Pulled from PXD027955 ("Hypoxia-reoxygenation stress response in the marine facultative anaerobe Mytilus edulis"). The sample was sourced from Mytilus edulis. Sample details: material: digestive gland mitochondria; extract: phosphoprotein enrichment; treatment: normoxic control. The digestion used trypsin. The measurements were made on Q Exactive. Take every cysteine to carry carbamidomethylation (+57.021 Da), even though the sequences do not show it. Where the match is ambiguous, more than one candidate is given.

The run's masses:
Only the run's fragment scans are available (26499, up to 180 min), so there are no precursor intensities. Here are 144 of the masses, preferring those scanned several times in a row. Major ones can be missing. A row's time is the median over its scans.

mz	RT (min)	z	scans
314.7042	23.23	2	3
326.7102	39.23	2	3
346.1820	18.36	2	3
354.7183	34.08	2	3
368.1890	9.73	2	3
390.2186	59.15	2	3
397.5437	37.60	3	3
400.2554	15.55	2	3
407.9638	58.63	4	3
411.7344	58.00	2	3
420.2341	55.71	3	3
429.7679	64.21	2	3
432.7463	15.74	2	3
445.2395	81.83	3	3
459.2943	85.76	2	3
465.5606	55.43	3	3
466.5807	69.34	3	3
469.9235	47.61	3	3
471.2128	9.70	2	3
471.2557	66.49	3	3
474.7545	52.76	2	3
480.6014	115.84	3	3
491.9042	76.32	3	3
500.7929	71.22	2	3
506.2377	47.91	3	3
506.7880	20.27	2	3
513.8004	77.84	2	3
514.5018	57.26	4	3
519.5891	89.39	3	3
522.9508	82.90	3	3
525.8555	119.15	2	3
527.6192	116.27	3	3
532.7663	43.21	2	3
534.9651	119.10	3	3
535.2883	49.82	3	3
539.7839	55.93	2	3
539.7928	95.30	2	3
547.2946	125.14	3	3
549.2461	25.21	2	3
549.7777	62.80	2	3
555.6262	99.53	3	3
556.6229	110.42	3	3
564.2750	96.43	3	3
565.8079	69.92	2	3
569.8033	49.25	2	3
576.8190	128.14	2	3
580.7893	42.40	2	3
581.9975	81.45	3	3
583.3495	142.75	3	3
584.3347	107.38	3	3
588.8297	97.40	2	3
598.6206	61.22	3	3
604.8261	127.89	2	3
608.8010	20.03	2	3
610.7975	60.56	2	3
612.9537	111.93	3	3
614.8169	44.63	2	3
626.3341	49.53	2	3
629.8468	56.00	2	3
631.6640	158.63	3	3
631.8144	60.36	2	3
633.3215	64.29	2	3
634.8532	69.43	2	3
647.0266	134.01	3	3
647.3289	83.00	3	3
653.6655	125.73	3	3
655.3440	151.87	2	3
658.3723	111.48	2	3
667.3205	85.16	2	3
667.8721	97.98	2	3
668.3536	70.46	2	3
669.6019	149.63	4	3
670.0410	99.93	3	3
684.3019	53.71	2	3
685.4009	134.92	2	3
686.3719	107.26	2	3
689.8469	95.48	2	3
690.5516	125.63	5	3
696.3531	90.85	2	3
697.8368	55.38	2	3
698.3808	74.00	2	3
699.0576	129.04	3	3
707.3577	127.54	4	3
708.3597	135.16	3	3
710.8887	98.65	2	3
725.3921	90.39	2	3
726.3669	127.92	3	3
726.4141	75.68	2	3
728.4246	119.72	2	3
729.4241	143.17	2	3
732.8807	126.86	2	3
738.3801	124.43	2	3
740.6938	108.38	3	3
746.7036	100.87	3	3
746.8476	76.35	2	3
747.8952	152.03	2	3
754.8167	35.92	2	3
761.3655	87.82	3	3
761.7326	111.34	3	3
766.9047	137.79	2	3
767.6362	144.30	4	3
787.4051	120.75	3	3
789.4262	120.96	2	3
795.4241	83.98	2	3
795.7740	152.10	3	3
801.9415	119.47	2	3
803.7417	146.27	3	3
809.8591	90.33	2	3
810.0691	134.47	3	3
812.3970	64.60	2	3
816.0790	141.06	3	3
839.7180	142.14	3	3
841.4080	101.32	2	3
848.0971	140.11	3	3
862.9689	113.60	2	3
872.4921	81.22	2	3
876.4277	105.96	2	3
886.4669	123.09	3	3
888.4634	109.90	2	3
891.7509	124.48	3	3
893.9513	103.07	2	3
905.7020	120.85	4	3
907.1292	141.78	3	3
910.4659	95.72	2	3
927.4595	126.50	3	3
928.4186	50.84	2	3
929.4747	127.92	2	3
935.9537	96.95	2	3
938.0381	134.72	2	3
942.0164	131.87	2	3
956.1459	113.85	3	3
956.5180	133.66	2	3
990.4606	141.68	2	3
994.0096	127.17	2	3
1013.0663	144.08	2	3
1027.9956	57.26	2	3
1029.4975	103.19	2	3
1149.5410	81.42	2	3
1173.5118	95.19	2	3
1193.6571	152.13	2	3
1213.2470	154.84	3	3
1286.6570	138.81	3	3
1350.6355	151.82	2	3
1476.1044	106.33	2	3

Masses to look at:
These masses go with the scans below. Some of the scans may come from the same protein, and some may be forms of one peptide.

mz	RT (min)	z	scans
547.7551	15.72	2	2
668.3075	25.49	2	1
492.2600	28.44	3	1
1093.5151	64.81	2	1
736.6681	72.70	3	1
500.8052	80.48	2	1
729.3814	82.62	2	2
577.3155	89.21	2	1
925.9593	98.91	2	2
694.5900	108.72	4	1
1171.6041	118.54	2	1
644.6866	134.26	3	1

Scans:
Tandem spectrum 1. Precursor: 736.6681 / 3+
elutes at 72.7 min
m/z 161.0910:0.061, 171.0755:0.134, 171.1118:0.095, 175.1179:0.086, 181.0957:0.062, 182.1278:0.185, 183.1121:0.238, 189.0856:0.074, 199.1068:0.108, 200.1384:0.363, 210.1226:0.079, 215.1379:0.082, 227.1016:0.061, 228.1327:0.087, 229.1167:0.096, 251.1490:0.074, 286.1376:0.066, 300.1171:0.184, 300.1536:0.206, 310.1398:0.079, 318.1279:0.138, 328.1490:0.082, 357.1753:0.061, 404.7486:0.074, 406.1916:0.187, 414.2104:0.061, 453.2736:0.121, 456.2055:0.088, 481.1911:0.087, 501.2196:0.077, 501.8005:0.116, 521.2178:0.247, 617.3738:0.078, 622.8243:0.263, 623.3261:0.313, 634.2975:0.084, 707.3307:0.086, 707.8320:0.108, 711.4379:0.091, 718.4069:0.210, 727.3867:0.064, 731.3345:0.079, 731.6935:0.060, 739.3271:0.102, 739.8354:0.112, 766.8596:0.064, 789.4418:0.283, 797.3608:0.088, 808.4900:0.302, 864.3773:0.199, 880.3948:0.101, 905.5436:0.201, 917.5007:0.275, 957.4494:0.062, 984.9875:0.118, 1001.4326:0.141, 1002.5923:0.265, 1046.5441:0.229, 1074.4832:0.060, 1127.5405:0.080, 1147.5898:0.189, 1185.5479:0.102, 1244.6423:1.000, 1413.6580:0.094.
First choice: STEYIHPEIGHM(+15.99)YLN(+0.98)GSDK - near certain, 98%
Protein: Microtubule-associated protein futsch,Electromotor neuron-associated protein 2 (MEDL_48354, A0A8S3TQ29)
Peaks accounted for:
a2+: 161.0910
b2-H2O+: 171.0755
b2+: 189.0856
b3-H2O+: 300.1171
b3+: 318.1279
y4+: 406.1916
b4+: 481.1911
y5+: 521.2178
y6+: 634.2975
y13-CH4SO++: 707.3307
y13-CH4SO++ isotope: 707.8320
b6+: 731.3345
y13++: 739.3271
y13++ isotope: 739.8354
y7+: 797.3608
y8-CH4SO+: 880.3948
y10-CH4SO+: 1074.4832
b10+: 1127.5405
y13-CH4SO+: 1413.6580

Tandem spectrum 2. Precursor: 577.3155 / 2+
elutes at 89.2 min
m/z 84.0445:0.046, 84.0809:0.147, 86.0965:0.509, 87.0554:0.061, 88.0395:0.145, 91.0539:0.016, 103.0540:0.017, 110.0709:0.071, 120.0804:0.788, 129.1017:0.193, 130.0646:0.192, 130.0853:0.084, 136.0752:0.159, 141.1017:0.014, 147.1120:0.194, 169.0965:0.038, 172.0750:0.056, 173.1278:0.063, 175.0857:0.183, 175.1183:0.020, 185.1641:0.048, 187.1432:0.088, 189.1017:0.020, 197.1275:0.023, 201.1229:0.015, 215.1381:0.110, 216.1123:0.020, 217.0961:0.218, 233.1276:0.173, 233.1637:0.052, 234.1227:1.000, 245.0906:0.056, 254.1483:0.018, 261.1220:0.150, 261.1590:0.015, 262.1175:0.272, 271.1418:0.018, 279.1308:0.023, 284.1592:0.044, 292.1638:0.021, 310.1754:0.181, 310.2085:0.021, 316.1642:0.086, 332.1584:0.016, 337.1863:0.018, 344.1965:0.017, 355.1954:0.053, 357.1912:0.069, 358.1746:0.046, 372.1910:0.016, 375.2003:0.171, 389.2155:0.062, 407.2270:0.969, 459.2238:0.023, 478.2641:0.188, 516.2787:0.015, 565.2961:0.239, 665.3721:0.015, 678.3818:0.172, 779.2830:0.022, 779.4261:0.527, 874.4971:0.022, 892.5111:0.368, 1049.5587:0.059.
First choice: NFLTLSAPYK - near certain, 99%
Protein: Microtubule-associated protein futsch,Electromotor neuron-associated protein 2 (MEDL_48354, A0A8S3TQ29)
Peaks accounted for:
K-NH3 immonium: 84.0809
L/I immonium: 86.0965
a1+: 87.0554
F immonium: 120.0804
y1-H2O+: 129.1017
y1-NH3+: 130.0853
Y immonium: 136.0752
int(AP-CO): 141.1017
y1+: 147.1120
int(AP): 169.0965
int(LS-CO): 173.1278
int(LT-CO): 187.1432
int(LT-H2O): 197.1275
int(LS): 201.1229
int(LT): 215.1381
int(PY-CO): 233.1276
int(FL-CO): 233.1637
a2+: 234.1227
b2-NH3+: 245.0906
int(PY): 261.1220
int(FL): 261.1590
b2+: 262.1175
y2-H2O+: 292.1638
y2+: 310.1754
int(APY): 332.1584
b3-H2O+: 357.1912
b3-NH3+: 358.1746
b3+: 375.2003
y3-H2O+: 389.2155
y3+: 407.2270
b4-NH3+: 459.2238
y4+: 478.2641
y5+: 565.2961
y6+: 678.3818
y7+: 779.4261
y8-H2O+: 874.4971
y8+: 892.5111

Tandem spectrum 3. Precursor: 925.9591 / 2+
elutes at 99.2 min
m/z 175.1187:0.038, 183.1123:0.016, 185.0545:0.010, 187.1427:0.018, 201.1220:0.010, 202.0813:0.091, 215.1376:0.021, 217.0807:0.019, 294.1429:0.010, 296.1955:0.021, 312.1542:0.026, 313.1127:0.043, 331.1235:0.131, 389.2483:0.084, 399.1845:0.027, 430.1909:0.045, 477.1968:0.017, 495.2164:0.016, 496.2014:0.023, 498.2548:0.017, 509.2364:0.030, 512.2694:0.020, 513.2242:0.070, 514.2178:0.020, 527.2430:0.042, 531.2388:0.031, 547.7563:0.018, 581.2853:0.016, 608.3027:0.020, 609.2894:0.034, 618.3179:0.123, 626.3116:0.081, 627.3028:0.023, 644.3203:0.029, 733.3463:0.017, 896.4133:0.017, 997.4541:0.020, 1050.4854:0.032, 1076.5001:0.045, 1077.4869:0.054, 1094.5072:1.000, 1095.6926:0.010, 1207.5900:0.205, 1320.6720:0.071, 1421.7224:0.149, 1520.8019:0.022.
First choice: NSEVTLIPTYDNDTLR - near certain, 99%
Protein: Microtubule-associated protein futsch,Electromotor neuron-associated protein 2 (MEDL_48354, A0A8S3TQ29)
Peaks accounted for:
y1+: 175.1187
int(VT-H2O): 183.1123
b2-NH3+: 185.0545
int(TL-CO): 187.1427
int(VT): 201.1220
b2+: 202.0813
int(TL): 215.1376
int(SE): 217.0807
b3-H2O+: 313.1127
b3+: 331.1235
y3+: 389.2483
b4+: 430.1909
int(PTYD): 477.1968
b5-H2O+: 513.2242
b5+: 531.2388
y9++: 547.7563
y5+: 618.3179
b6-H2O+: 626.3116
b6+: 644.3203
y6+: 733.3463
y7+: 896.4133
y8+: 997.4541
y9-H2O+: 1076.5001
y9-NH3+: 1077.4869
y9+: 1094.5072
y10+: 1207.5900
y11+: 1320.6720
y12+: 1421.7224
y13+: 1520.8019

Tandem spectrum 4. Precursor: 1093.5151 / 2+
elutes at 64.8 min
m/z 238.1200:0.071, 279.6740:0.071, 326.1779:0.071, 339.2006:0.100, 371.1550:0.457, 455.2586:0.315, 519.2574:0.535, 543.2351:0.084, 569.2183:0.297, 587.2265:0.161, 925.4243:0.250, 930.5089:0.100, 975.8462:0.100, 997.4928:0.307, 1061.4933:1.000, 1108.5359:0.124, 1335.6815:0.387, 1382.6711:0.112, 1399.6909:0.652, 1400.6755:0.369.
First choice: SIPSADSEPLQPTTQDPM(+15.99)QK - toss-up, 60%
Protein: Microtubule-associated protein futsch,Electromotor neuron-associated protein 2 (MEDL_48354, A0A8S3TQ29), if the peptide is right
Peaks accounted for:
int(PLQ): 339.2006
int(PSAD): 371.1550
y4-CH4SO+: 455.2586
y4+: 519.2574
int(PSADSE): 587.2265
b10+: 997.4928
y9+: 1061.4933
b11-NH3+: 1108.5359
y12-CH4SO+: 1335.6815
y12-NH3+: 1382.6711
y12+: 1399.6909

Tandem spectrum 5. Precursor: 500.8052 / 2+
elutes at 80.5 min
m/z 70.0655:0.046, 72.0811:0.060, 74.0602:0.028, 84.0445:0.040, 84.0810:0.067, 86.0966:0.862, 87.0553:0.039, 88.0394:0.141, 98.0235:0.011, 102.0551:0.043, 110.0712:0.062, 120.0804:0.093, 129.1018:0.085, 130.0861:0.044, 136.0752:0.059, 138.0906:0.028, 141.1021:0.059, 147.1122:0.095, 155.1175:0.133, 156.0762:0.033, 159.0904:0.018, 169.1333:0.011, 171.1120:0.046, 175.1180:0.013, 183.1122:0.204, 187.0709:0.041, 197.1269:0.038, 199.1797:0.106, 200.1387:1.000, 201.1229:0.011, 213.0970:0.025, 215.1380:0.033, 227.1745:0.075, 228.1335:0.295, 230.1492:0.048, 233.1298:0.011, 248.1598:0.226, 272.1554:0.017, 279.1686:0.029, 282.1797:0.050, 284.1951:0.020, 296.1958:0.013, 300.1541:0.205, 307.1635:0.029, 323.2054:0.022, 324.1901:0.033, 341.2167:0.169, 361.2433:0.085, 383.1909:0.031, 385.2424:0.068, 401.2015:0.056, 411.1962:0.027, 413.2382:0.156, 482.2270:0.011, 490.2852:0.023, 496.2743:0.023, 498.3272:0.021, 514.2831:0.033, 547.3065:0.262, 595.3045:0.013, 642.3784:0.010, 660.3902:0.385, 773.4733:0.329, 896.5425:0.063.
First choice: NLILGEITK - near certain, 99%
Protein: Microtubule-associated protein futsch,Electromotor neuron-associated protein 2 (MEDL_48354, A0A8S3TQ29)
Peaks accounted for:
T immonium: 74.0602
E-H2O immonium: 84.0445
K-NH3 immonium: 84.0810
L/I immonium: 86.0966
a1+: 87.0553
E immonium: 102.0551
y1-H2O+: 129.1018
y1-NH3+: 130.0861
y1+: 147.1122
int(LG): 171.1120
int(GE): 187.0709
int(IT-H2O): 197.1269
int(LI-CO): 199.1797
a2+: 200.1387
int(IT): 215.1380
int(LI): 227.1745
b2+: 228.1335
y2-H2O+: 230.1492
y2+: 248.1598
int(ILG): 284.1951
int(LGE): 300.1541
b3-H2O+: 323.2054
b3-NH3+: 324.1901
b3+: 341.2167
y3+: 361.2433
int(GEIT): 401.2015
int(ILGE): 413.2382
y4+: 490.2852
y5+: 547.3065
y6-H2O+: 642.3784
y6+: 660.3902
y7+: 773.4733

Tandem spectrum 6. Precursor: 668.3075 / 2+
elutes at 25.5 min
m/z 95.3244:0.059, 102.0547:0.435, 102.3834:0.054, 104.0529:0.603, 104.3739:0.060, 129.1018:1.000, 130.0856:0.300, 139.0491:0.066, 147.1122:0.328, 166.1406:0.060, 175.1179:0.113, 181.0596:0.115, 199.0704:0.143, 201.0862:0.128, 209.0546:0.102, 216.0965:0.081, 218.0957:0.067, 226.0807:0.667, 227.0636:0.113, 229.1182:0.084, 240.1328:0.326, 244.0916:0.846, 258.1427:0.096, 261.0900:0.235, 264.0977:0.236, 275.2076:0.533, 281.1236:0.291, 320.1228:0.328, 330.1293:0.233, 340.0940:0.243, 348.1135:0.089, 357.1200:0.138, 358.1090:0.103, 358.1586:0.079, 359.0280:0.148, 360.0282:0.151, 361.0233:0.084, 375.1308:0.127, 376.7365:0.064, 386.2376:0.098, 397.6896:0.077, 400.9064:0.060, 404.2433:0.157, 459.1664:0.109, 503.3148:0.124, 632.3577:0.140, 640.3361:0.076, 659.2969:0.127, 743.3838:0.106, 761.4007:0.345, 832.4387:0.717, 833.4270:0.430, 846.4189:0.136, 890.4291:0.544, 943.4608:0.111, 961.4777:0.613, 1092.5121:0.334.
First choice: ENMEAEEVEKK - near certain, 99%
Protein: Microtubule-associated protein futsch,Electromotor neuron-associated protein 2 (MEDL_48354, A0A8S3TQ29)
Peaks accounted for:
a1+: 102.0547
M immonium: 104.0529
y1-H2O+: 129.1018
y1-NH3+: 130.0856
y1+: 147.1122
int(EA): 201.0862
a2+: 216.0965
b2-H2O+: 226.0807
b2-NH3+: 227.0636
int(EV): 229.1182
int(EK-H2O): 240.1328
b2+: 244.0916
int(EK): 258.1427
int(ME): 261.0900
y2+: 275.2076
int(EAE): 330.1293
b3-H2O+: 357.1200
b3-NH3+: 358.1090
int(EEV): 358.1586
b3+: 375.1308
y3-H2O+: 386.2376
y3+: 404.2433
int(EAEE): 459.1664
y4+: 503.3148
y5+: 632.3577
precursor-H2O++: 659.2969
y6-H2O+: 743.3838
y6+: 761.4007
y7+: 832.4387
y8-H2O+: 943.4608
y8+: 961.4777
y9+: 1092.5121

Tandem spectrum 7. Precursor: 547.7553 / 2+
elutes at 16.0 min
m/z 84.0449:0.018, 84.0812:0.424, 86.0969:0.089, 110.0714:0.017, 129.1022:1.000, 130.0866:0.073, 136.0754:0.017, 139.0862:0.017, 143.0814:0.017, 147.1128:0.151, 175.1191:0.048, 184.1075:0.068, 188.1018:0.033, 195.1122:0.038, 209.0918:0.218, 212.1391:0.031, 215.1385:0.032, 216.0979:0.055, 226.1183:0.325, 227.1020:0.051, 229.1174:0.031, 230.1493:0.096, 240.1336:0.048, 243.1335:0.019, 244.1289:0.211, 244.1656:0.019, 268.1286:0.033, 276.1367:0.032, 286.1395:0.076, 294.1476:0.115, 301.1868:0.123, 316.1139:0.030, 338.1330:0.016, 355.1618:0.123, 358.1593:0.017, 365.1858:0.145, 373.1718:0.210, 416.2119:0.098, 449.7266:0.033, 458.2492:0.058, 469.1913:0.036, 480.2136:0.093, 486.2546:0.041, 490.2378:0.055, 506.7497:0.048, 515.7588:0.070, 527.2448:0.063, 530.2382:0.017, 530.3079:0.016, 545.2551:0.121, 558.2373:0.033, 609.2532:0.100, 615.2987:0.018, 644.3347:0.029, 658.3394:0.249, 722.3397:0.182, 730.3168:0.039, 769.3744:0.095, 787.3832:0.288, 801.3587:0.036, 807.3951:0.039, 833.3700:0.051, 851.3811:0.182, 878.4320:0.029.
First choice: DKEIEDAM(+15.99)K - near certain, 99%
Protein: Microtubule-associated protein futsch,Electromotor neuron-associated protein 2 (MEDL_48354, A0A8S3TQ29)
Peaks accounted for:
E-H2O immonium: 84.0449
K-NH3 immonium: 84.0812
L/I immonium: 86.0969
y1-H2O+: 129.1022
y1-NH3+: 130.0866
y1+: 147.1128
b2-H2O+: 226.1183
b2-NH3+: 227.1020
y2-CH4SO+: 230.1493
b2+: 244.1289
y2-H2O+: 276.1367
y2+: 294.1476
y3-CH4SO+: 301.1868
int(EDA): 316.1139
b3-H2O+: 355.1618
int(IED): 358.1593
y3+: 365.1858
b3+: 373.1718
y4-CH4SO+: 416.2119
y4+: 480.2136
b4+: 486.2546
y8++: 490.2378
precursor-CH4SO++: 515.7588
y5-CH4SO+: 545.2551
y5+: 609.2532
b5+: 615.2987
y6-CH4SO+: 658.3394
y6+: 722.3397
b6+: 730.3168
y7-CH4SO+: 787.3832
b7+: 801.3587
y7-H2O+: 833.3700
y7+: 851.3811

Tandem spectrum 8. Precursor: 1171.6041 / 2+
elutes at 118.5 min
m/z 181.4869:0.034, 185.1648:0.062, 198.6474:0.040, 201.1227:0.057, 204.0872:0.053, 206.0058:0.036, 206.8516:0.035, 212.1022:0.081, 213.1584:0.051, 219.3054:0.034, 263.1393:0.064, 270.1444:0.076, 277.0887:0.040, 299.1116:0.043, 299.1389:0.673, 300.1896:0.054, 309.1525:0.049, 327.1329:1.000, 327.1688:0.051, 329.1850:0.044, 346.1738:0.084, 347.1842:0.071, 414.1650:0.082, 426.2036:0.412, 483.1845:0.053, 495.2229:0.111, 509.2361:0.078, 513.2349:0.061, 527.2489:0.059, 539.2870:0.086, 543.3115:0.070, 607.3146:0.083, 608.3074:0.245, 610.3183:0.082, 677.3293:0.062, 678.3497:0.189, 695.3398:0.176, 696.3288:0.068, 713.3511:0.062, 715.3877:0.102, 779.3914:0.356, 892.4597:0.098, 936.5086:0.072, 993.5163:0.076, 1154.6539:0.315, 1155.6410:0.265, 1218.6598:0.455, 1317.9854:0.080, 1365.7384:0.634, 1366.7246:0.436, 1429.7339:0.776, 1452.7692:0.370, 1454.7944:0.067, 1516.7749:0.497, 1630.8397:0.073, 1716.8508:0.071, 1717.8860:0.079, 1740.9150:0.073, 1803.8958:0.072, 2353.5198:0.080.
First choice: YYVLSSLSPNPQTLTALM(+15.99)EAK - near certain, 99%
Protein: Microtubule-associated protein futsch,Electromotor neuron-associated protein 2 (MEDL_48354, A0A8S3TQ29)
Peaks accounted for:
int(VL-CO): 185.1648
y2-NH3+: 201.1227
int(PN): 212.1022
int(VL): 213.1584
int(YV): 263.1393
a2+: 299.1389
int(VLS): 300.1896
b2+: 327.1329
int(PQT): 327.1688
y3-H2O+: 329.1850
b3+: 426.2036
b4+: 539.2870
y5-CH4SO+: 543.3115
y5+: 607.3146
b5-H2O+: 608.3074
y6+: 678.3497
b6-H2O+: 695.3398
b6+: 713.3511
y7+: 779.3914
y9+: 993.5163
y11+: 1218.6598
y13-CH4SO+: 1365.7384
y13+: 1429.7339
y14-CH4SO+: 1452.7692
y14+: 1516.7749
y16+: 1716.8508
b16-H2O+: 1717.8860
y17+: 1803.8958

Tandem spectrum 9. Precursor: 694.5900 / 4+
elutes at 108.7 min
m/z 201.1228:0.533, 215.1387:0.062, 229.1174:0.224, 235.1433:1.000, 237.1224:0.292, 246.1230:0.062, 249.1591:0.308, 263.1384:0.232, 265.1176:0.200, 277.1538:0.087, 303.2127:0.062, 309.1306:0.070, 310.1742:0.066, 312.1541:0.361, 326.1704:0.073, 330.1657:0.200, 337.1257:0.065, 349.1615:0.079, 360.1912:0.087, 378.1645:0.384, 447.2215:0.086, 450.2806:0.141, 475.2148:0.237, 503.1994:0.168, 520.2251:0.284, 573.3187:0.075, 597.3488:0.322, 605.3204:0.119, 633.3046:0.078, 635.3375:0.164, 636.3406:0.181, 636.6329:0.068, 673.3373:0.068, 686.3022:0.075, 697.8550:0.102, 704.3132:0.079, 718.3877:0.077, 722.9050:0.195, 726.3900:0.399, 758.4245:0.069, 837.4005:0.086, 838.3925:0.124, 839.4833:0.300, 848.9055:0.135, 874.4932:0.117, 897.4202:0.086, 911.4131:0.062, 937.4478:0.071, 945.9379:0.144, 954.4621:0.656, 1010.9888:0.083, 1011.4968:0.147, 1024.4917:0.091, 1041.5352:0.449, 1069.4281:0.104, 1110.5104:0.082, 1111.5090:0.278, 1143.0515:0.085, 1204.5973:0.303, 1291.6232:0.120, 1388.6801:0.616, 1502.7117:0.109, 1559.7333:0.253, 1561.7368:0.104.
First choice: YVDLTYIPNHGNPSYSDIEFFKR - near certain, 99%
Protein: Microtubule-associated protein futsch,Electromotor neuron-associated protein 2 (MEDL_48354, A0A8S3TQ29)
Peaks accounted for:
int(DL-CO): 201.1228
int(LT): 215.1387
int(DL): 229.1174
a2+: 235.1433
int(TY-CO): 237.1224
int(YI-CO): 249.1591
b2+: 263.1384
int(TY): 265.1176
int(YI): 277.1538
y2+: 303.2127
int(NHG): 309.1306
int(DLT-H2O): 312.1541
int(DLT): 330.1657
int(PNH): 349.1615
b3+: 378.1645
y3+: 450.2806
int(PNHGN): 520.2251
y4+: 597.3488
y16+++: 636.6329
y5+: 726.3900
y21+++: 838.3925
y6+: 839.4833
y14++: 848.9055
y15-NH3++: 897.4202
b16++: 911.4131
y16-NH3++: 945.9379
y16++: 954.4621
y17++: 1010.9888
y17++ isotope: 1011.4968
y8-NH3+: 1024.4917
y8+: 1041.5352
y19++: 1143.0515
y9+: 1204.5973
y10+: 1291.6232
y11+: 1388.6801
y12+: 1502.7117
y13+: 1559.7333

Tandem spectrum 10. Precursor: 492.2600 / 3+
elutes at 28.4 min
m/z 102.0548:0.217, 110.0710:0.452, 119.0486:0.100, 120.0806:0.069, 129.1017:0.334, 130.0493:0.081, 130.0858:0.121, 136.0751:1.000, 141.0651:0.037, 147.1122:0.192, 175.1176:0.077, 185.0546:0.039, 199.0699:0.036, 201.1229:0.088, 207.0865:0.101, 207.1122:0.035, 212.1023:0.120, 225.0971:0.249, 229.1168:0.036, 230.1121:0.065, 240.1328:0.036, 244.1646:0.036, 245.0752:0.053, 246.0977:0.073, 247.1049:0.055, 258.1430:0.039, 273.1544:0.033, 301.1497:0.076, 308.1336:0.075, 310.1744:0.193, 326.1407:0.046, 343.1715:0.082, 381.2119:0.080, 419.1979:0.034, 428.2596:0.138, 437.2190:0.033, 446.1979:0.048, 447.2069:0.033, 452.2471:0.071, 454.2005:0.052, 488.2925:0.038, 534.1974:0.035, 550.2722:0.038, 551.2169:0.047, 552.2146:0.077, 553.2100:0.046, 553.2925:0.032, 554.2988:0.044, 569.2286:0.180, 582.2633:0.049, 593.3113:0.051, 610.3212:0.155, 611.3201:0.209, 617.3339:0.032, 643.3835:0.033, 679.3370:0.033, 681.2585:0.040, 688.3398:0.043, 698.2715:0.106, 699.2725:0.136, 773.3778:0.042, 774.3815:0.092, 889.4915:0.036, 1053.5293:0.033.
First choice: VEEEVKEKVEEK - likely, 75%
Protein: Microtubule-associated protein futsch,Electromotor neuron-associated protein 2 (MEDL_48354, A0A8S3TQ29), if the peptide is right
Peaks accounted for:
E immonium: 102.0548
y1-H2O+: 129.1017
y1-NH3+: 130.0858
y1+: 147.1122
a2+: 201.1229
b2+: 229.1168
y2-H2O+: 258.1430
y11-H2O++: 679.3370
y11++: 688.3398
y7+: 889.4915
b9-NH3+: 1053.5293
Another precursor seems to contribute: HSTQDEYGTAAYK (3+), giving b2+ 225.0971, y2+ 310.1744, y3+ 381.2119, y4+ 452.2471, b4+ 454.2005, y5+ 553.2925, b5+ 569.2286, b6+ 698.2715, y7+ 773.3778

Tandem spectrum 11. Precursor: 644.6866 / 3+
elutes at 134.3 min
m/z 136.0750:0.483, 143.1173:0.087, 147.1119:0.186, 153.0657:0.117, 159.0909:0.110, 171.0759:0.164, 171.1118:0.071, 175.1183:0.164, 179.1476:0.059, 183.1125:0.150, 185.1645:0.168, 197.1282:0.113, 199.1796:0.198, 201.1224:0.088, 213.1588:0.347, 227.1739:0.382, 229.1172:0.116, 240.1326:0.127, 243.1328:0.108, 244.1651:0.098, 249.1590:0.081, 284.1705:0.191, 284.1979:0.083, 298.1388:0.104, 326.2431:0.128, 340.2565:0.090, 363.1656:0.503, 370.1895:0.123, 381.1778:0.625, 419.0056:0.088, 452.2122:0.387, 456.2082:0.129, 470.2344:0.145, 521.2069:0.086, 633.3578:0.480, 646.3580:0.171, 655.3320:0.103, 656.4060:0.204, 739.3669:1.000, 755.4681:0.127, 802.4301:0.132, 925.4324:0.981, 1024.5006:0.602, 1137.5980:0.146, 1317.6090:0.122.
First choice: (-17.03)-QVSTAVLLIVGEPATADHK - very likely, 90%
Protein: Microtubule-associated protein futsch,Electromotor neuron-associated protein 2 (MEDL_48354, A0A8S3TQ29)
Peaks accounted for:
int(AV-CO): 143.1173
y1+: 147.1119
int(AV): 171.1118
a2+: 183.1125
int(VL-CO): 185.1645
int(LL-CO): 199.1796
int(VL): 213.1588
int(LL): 227.1739
y2+: 284.1705
int(AVL): 284.1979
b3+: 298.1388
int(VLL): 326.2431
int(LLI): 340.2565
y7++: 370.1895
b4-H2O+: 381.1778
b5-H2O+: 452.2122
int(PATAD): 456.2082
y4+: 470.2344
y7+: 739.3669
y9+: 925.4324
y10+: 1024.5006

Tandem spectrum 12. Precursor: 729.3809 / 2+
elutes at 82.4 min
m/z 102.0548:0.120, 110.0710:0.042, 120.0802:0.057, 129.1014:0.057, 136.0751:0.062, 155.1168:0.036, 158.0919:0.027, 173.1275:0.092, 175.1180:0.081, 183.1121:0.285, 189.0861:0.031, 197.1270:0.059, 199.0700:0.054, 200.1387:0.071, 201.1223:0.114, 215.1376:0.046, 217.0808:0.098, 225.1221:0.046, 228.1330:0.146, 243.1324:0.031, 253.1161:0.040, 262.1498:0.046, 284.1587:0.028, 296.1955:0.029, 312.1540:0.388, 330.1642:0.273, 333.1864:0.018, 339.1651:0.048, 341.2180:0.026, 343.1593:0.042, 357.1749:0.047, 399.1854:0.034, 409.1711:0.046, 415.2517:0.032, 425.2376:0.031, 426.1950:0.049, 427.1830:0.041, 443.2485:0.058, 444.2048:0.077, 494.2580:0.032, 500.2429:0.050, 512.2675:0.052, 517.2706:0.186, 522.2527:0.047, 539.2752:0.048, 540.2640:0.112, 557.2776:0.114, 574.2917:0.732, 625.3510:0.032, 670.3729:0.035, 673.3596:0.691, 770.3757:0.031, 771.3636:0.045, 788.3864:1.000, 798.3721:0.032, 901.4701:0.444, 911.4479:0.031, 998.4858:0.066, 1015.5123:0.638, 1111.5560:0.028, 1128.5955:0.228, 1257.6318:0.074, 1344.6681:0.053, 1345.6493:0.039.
First choice: LSELNIDVGPSASR - near certain, 99%
Protein: Microtubule-associated protein futsch,Electromotor neuron-associated protein 2 (MEDL_48354, A0A8S3TQ29)
Peaks accounted for:
E immonium: 102.0548
y1-NH3+: 158.0919
a2+: 173.1275
y1+: 175.1180
b2-H2O+: 183.1121
int(SE-CO): 189.0861
int(SE-H2O): 199.0700
int(LN-CO): 200.1387
b2+: 201.1223
int(EL-CO): 215.1376
int(SE): 217.0808
int(EL-H2O): 225.1221
int(LN): 228.1330
int(EL): 243.1324
y2+: 262.1498
b3-H2O+: 312.1540
b3+: 330.1642
y3+: 333.1864
int(ELN-H2O): 339.1651
int(LNI): 341.2180
int(NID): 343.1593
int(ELN): 357.1749
a4+: 415.2517
b4-H2O+: 425.2376
b4+: 443.2485
int(SELN): 444.2048
y5-NH3+: 500.2429
y5+: 517.2706
b5-H2O+: 539.2752
b5-NH3+: 540.2640
y6+: 574.2917
b6+: 670.3729
y7+: 673.3596
y8-H2O+: 770.3757
y8-NH3+: 771.3636
y8+: 788.3864
y9+: 901.4701
y10-NH3+: 998.4858
y10+: 1015.5123
y11+: 1128.5955
y12+: 1257.6318
y13+: 1344.6681

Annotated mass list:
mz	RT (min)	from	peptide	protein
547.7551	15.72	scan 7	DKEIEDAM(+15.99)K	Microtubule-associated protein futsch,Electromotor neuron-associated protein 2 (A0A8S3TQ29)
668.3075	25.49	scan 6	ENMEAEEVEKK	Microtubule-associated protein futsch,Electromotor neuron-associated protein 2 (A0A8S3TQ29)
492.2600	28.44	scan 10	VEEEVKEKVEEK (uncertain)	Microtubule-associated protein futsch,Electromotor neuron-associated protein 2 (A0A8S3TQ29), if the peptide is right
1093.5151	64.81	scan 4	SIPSADSEPLQPTTQDPM(+15.99)QK (uncertain)	Microtubule-associated protein futsch,Electromotor neuron-associated protein 2 (A0A8S3TQ29), if the peptide is right
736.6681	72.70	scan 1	STEYIHPEIGHM(+15.99)YLN(+0.98)GSDK	Microtubule-associated protein futsch,Electromotor neuron-associated protein 2 (A0A8S3TQ29)
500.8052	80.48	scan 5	NLILGEITK	Microtubule-associated protein futsch,Electromotor neuron-associated protein 2 (A0A8S3TQ29)
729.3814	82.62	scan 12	LSELNIDVGPSASR	Microtubule-associated protein futsch,Electromotor neuron-associated protein 2 (A0A8S3TQ29)
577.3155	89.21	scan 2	NFLTLSAPYK	Microtubule-associated protein futsch,Electromotor neuron-associated protein 2 (A0A8S3TQ29)
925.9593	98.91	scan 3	NSEVTLIPTYDNDTLR	Microtubule-associated protein futsch,Electromotor neuron-associated protein 2 (A0A8S3TQ29)
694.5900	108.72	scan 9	YVDLTYIPNHGNPSYSDIEFFKR	Microtubule-associated protein futsch,Electromotor neuron-associated protein 2 (A0A8S3TQ29)
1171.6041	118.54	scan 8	YYVLSSLSPNPQTLTALM(+15.99)EAK	Microtubule-associated protein futsch,Electromotor neuron-associated protein 2 (A0A8S3TQ29)
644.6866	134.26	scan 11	(-17.03)-QVSTAVLLIVGEPATADHK	Microtubule-associated protein futsch,Electromotor neuron-associated protein 2 (A0A8S3TQ29)

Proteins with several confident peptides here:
- Scans 1, 2, 3, 5, 6, 7, 8, 9, 11 and 12: 10 peptides of Microtubule-associated protein futsch,Electromotor neuron-associated protein 2 (MEDL_48354, A0A8S3TQ29). These scans cover residues 17-44, 106-115, 148-156, 306-324, 1164-1174, 1302-1324, 1329-1349, 1356-1371 and 1381-1394 of its 1413 residues. Scans 4 and 10 may belong here too.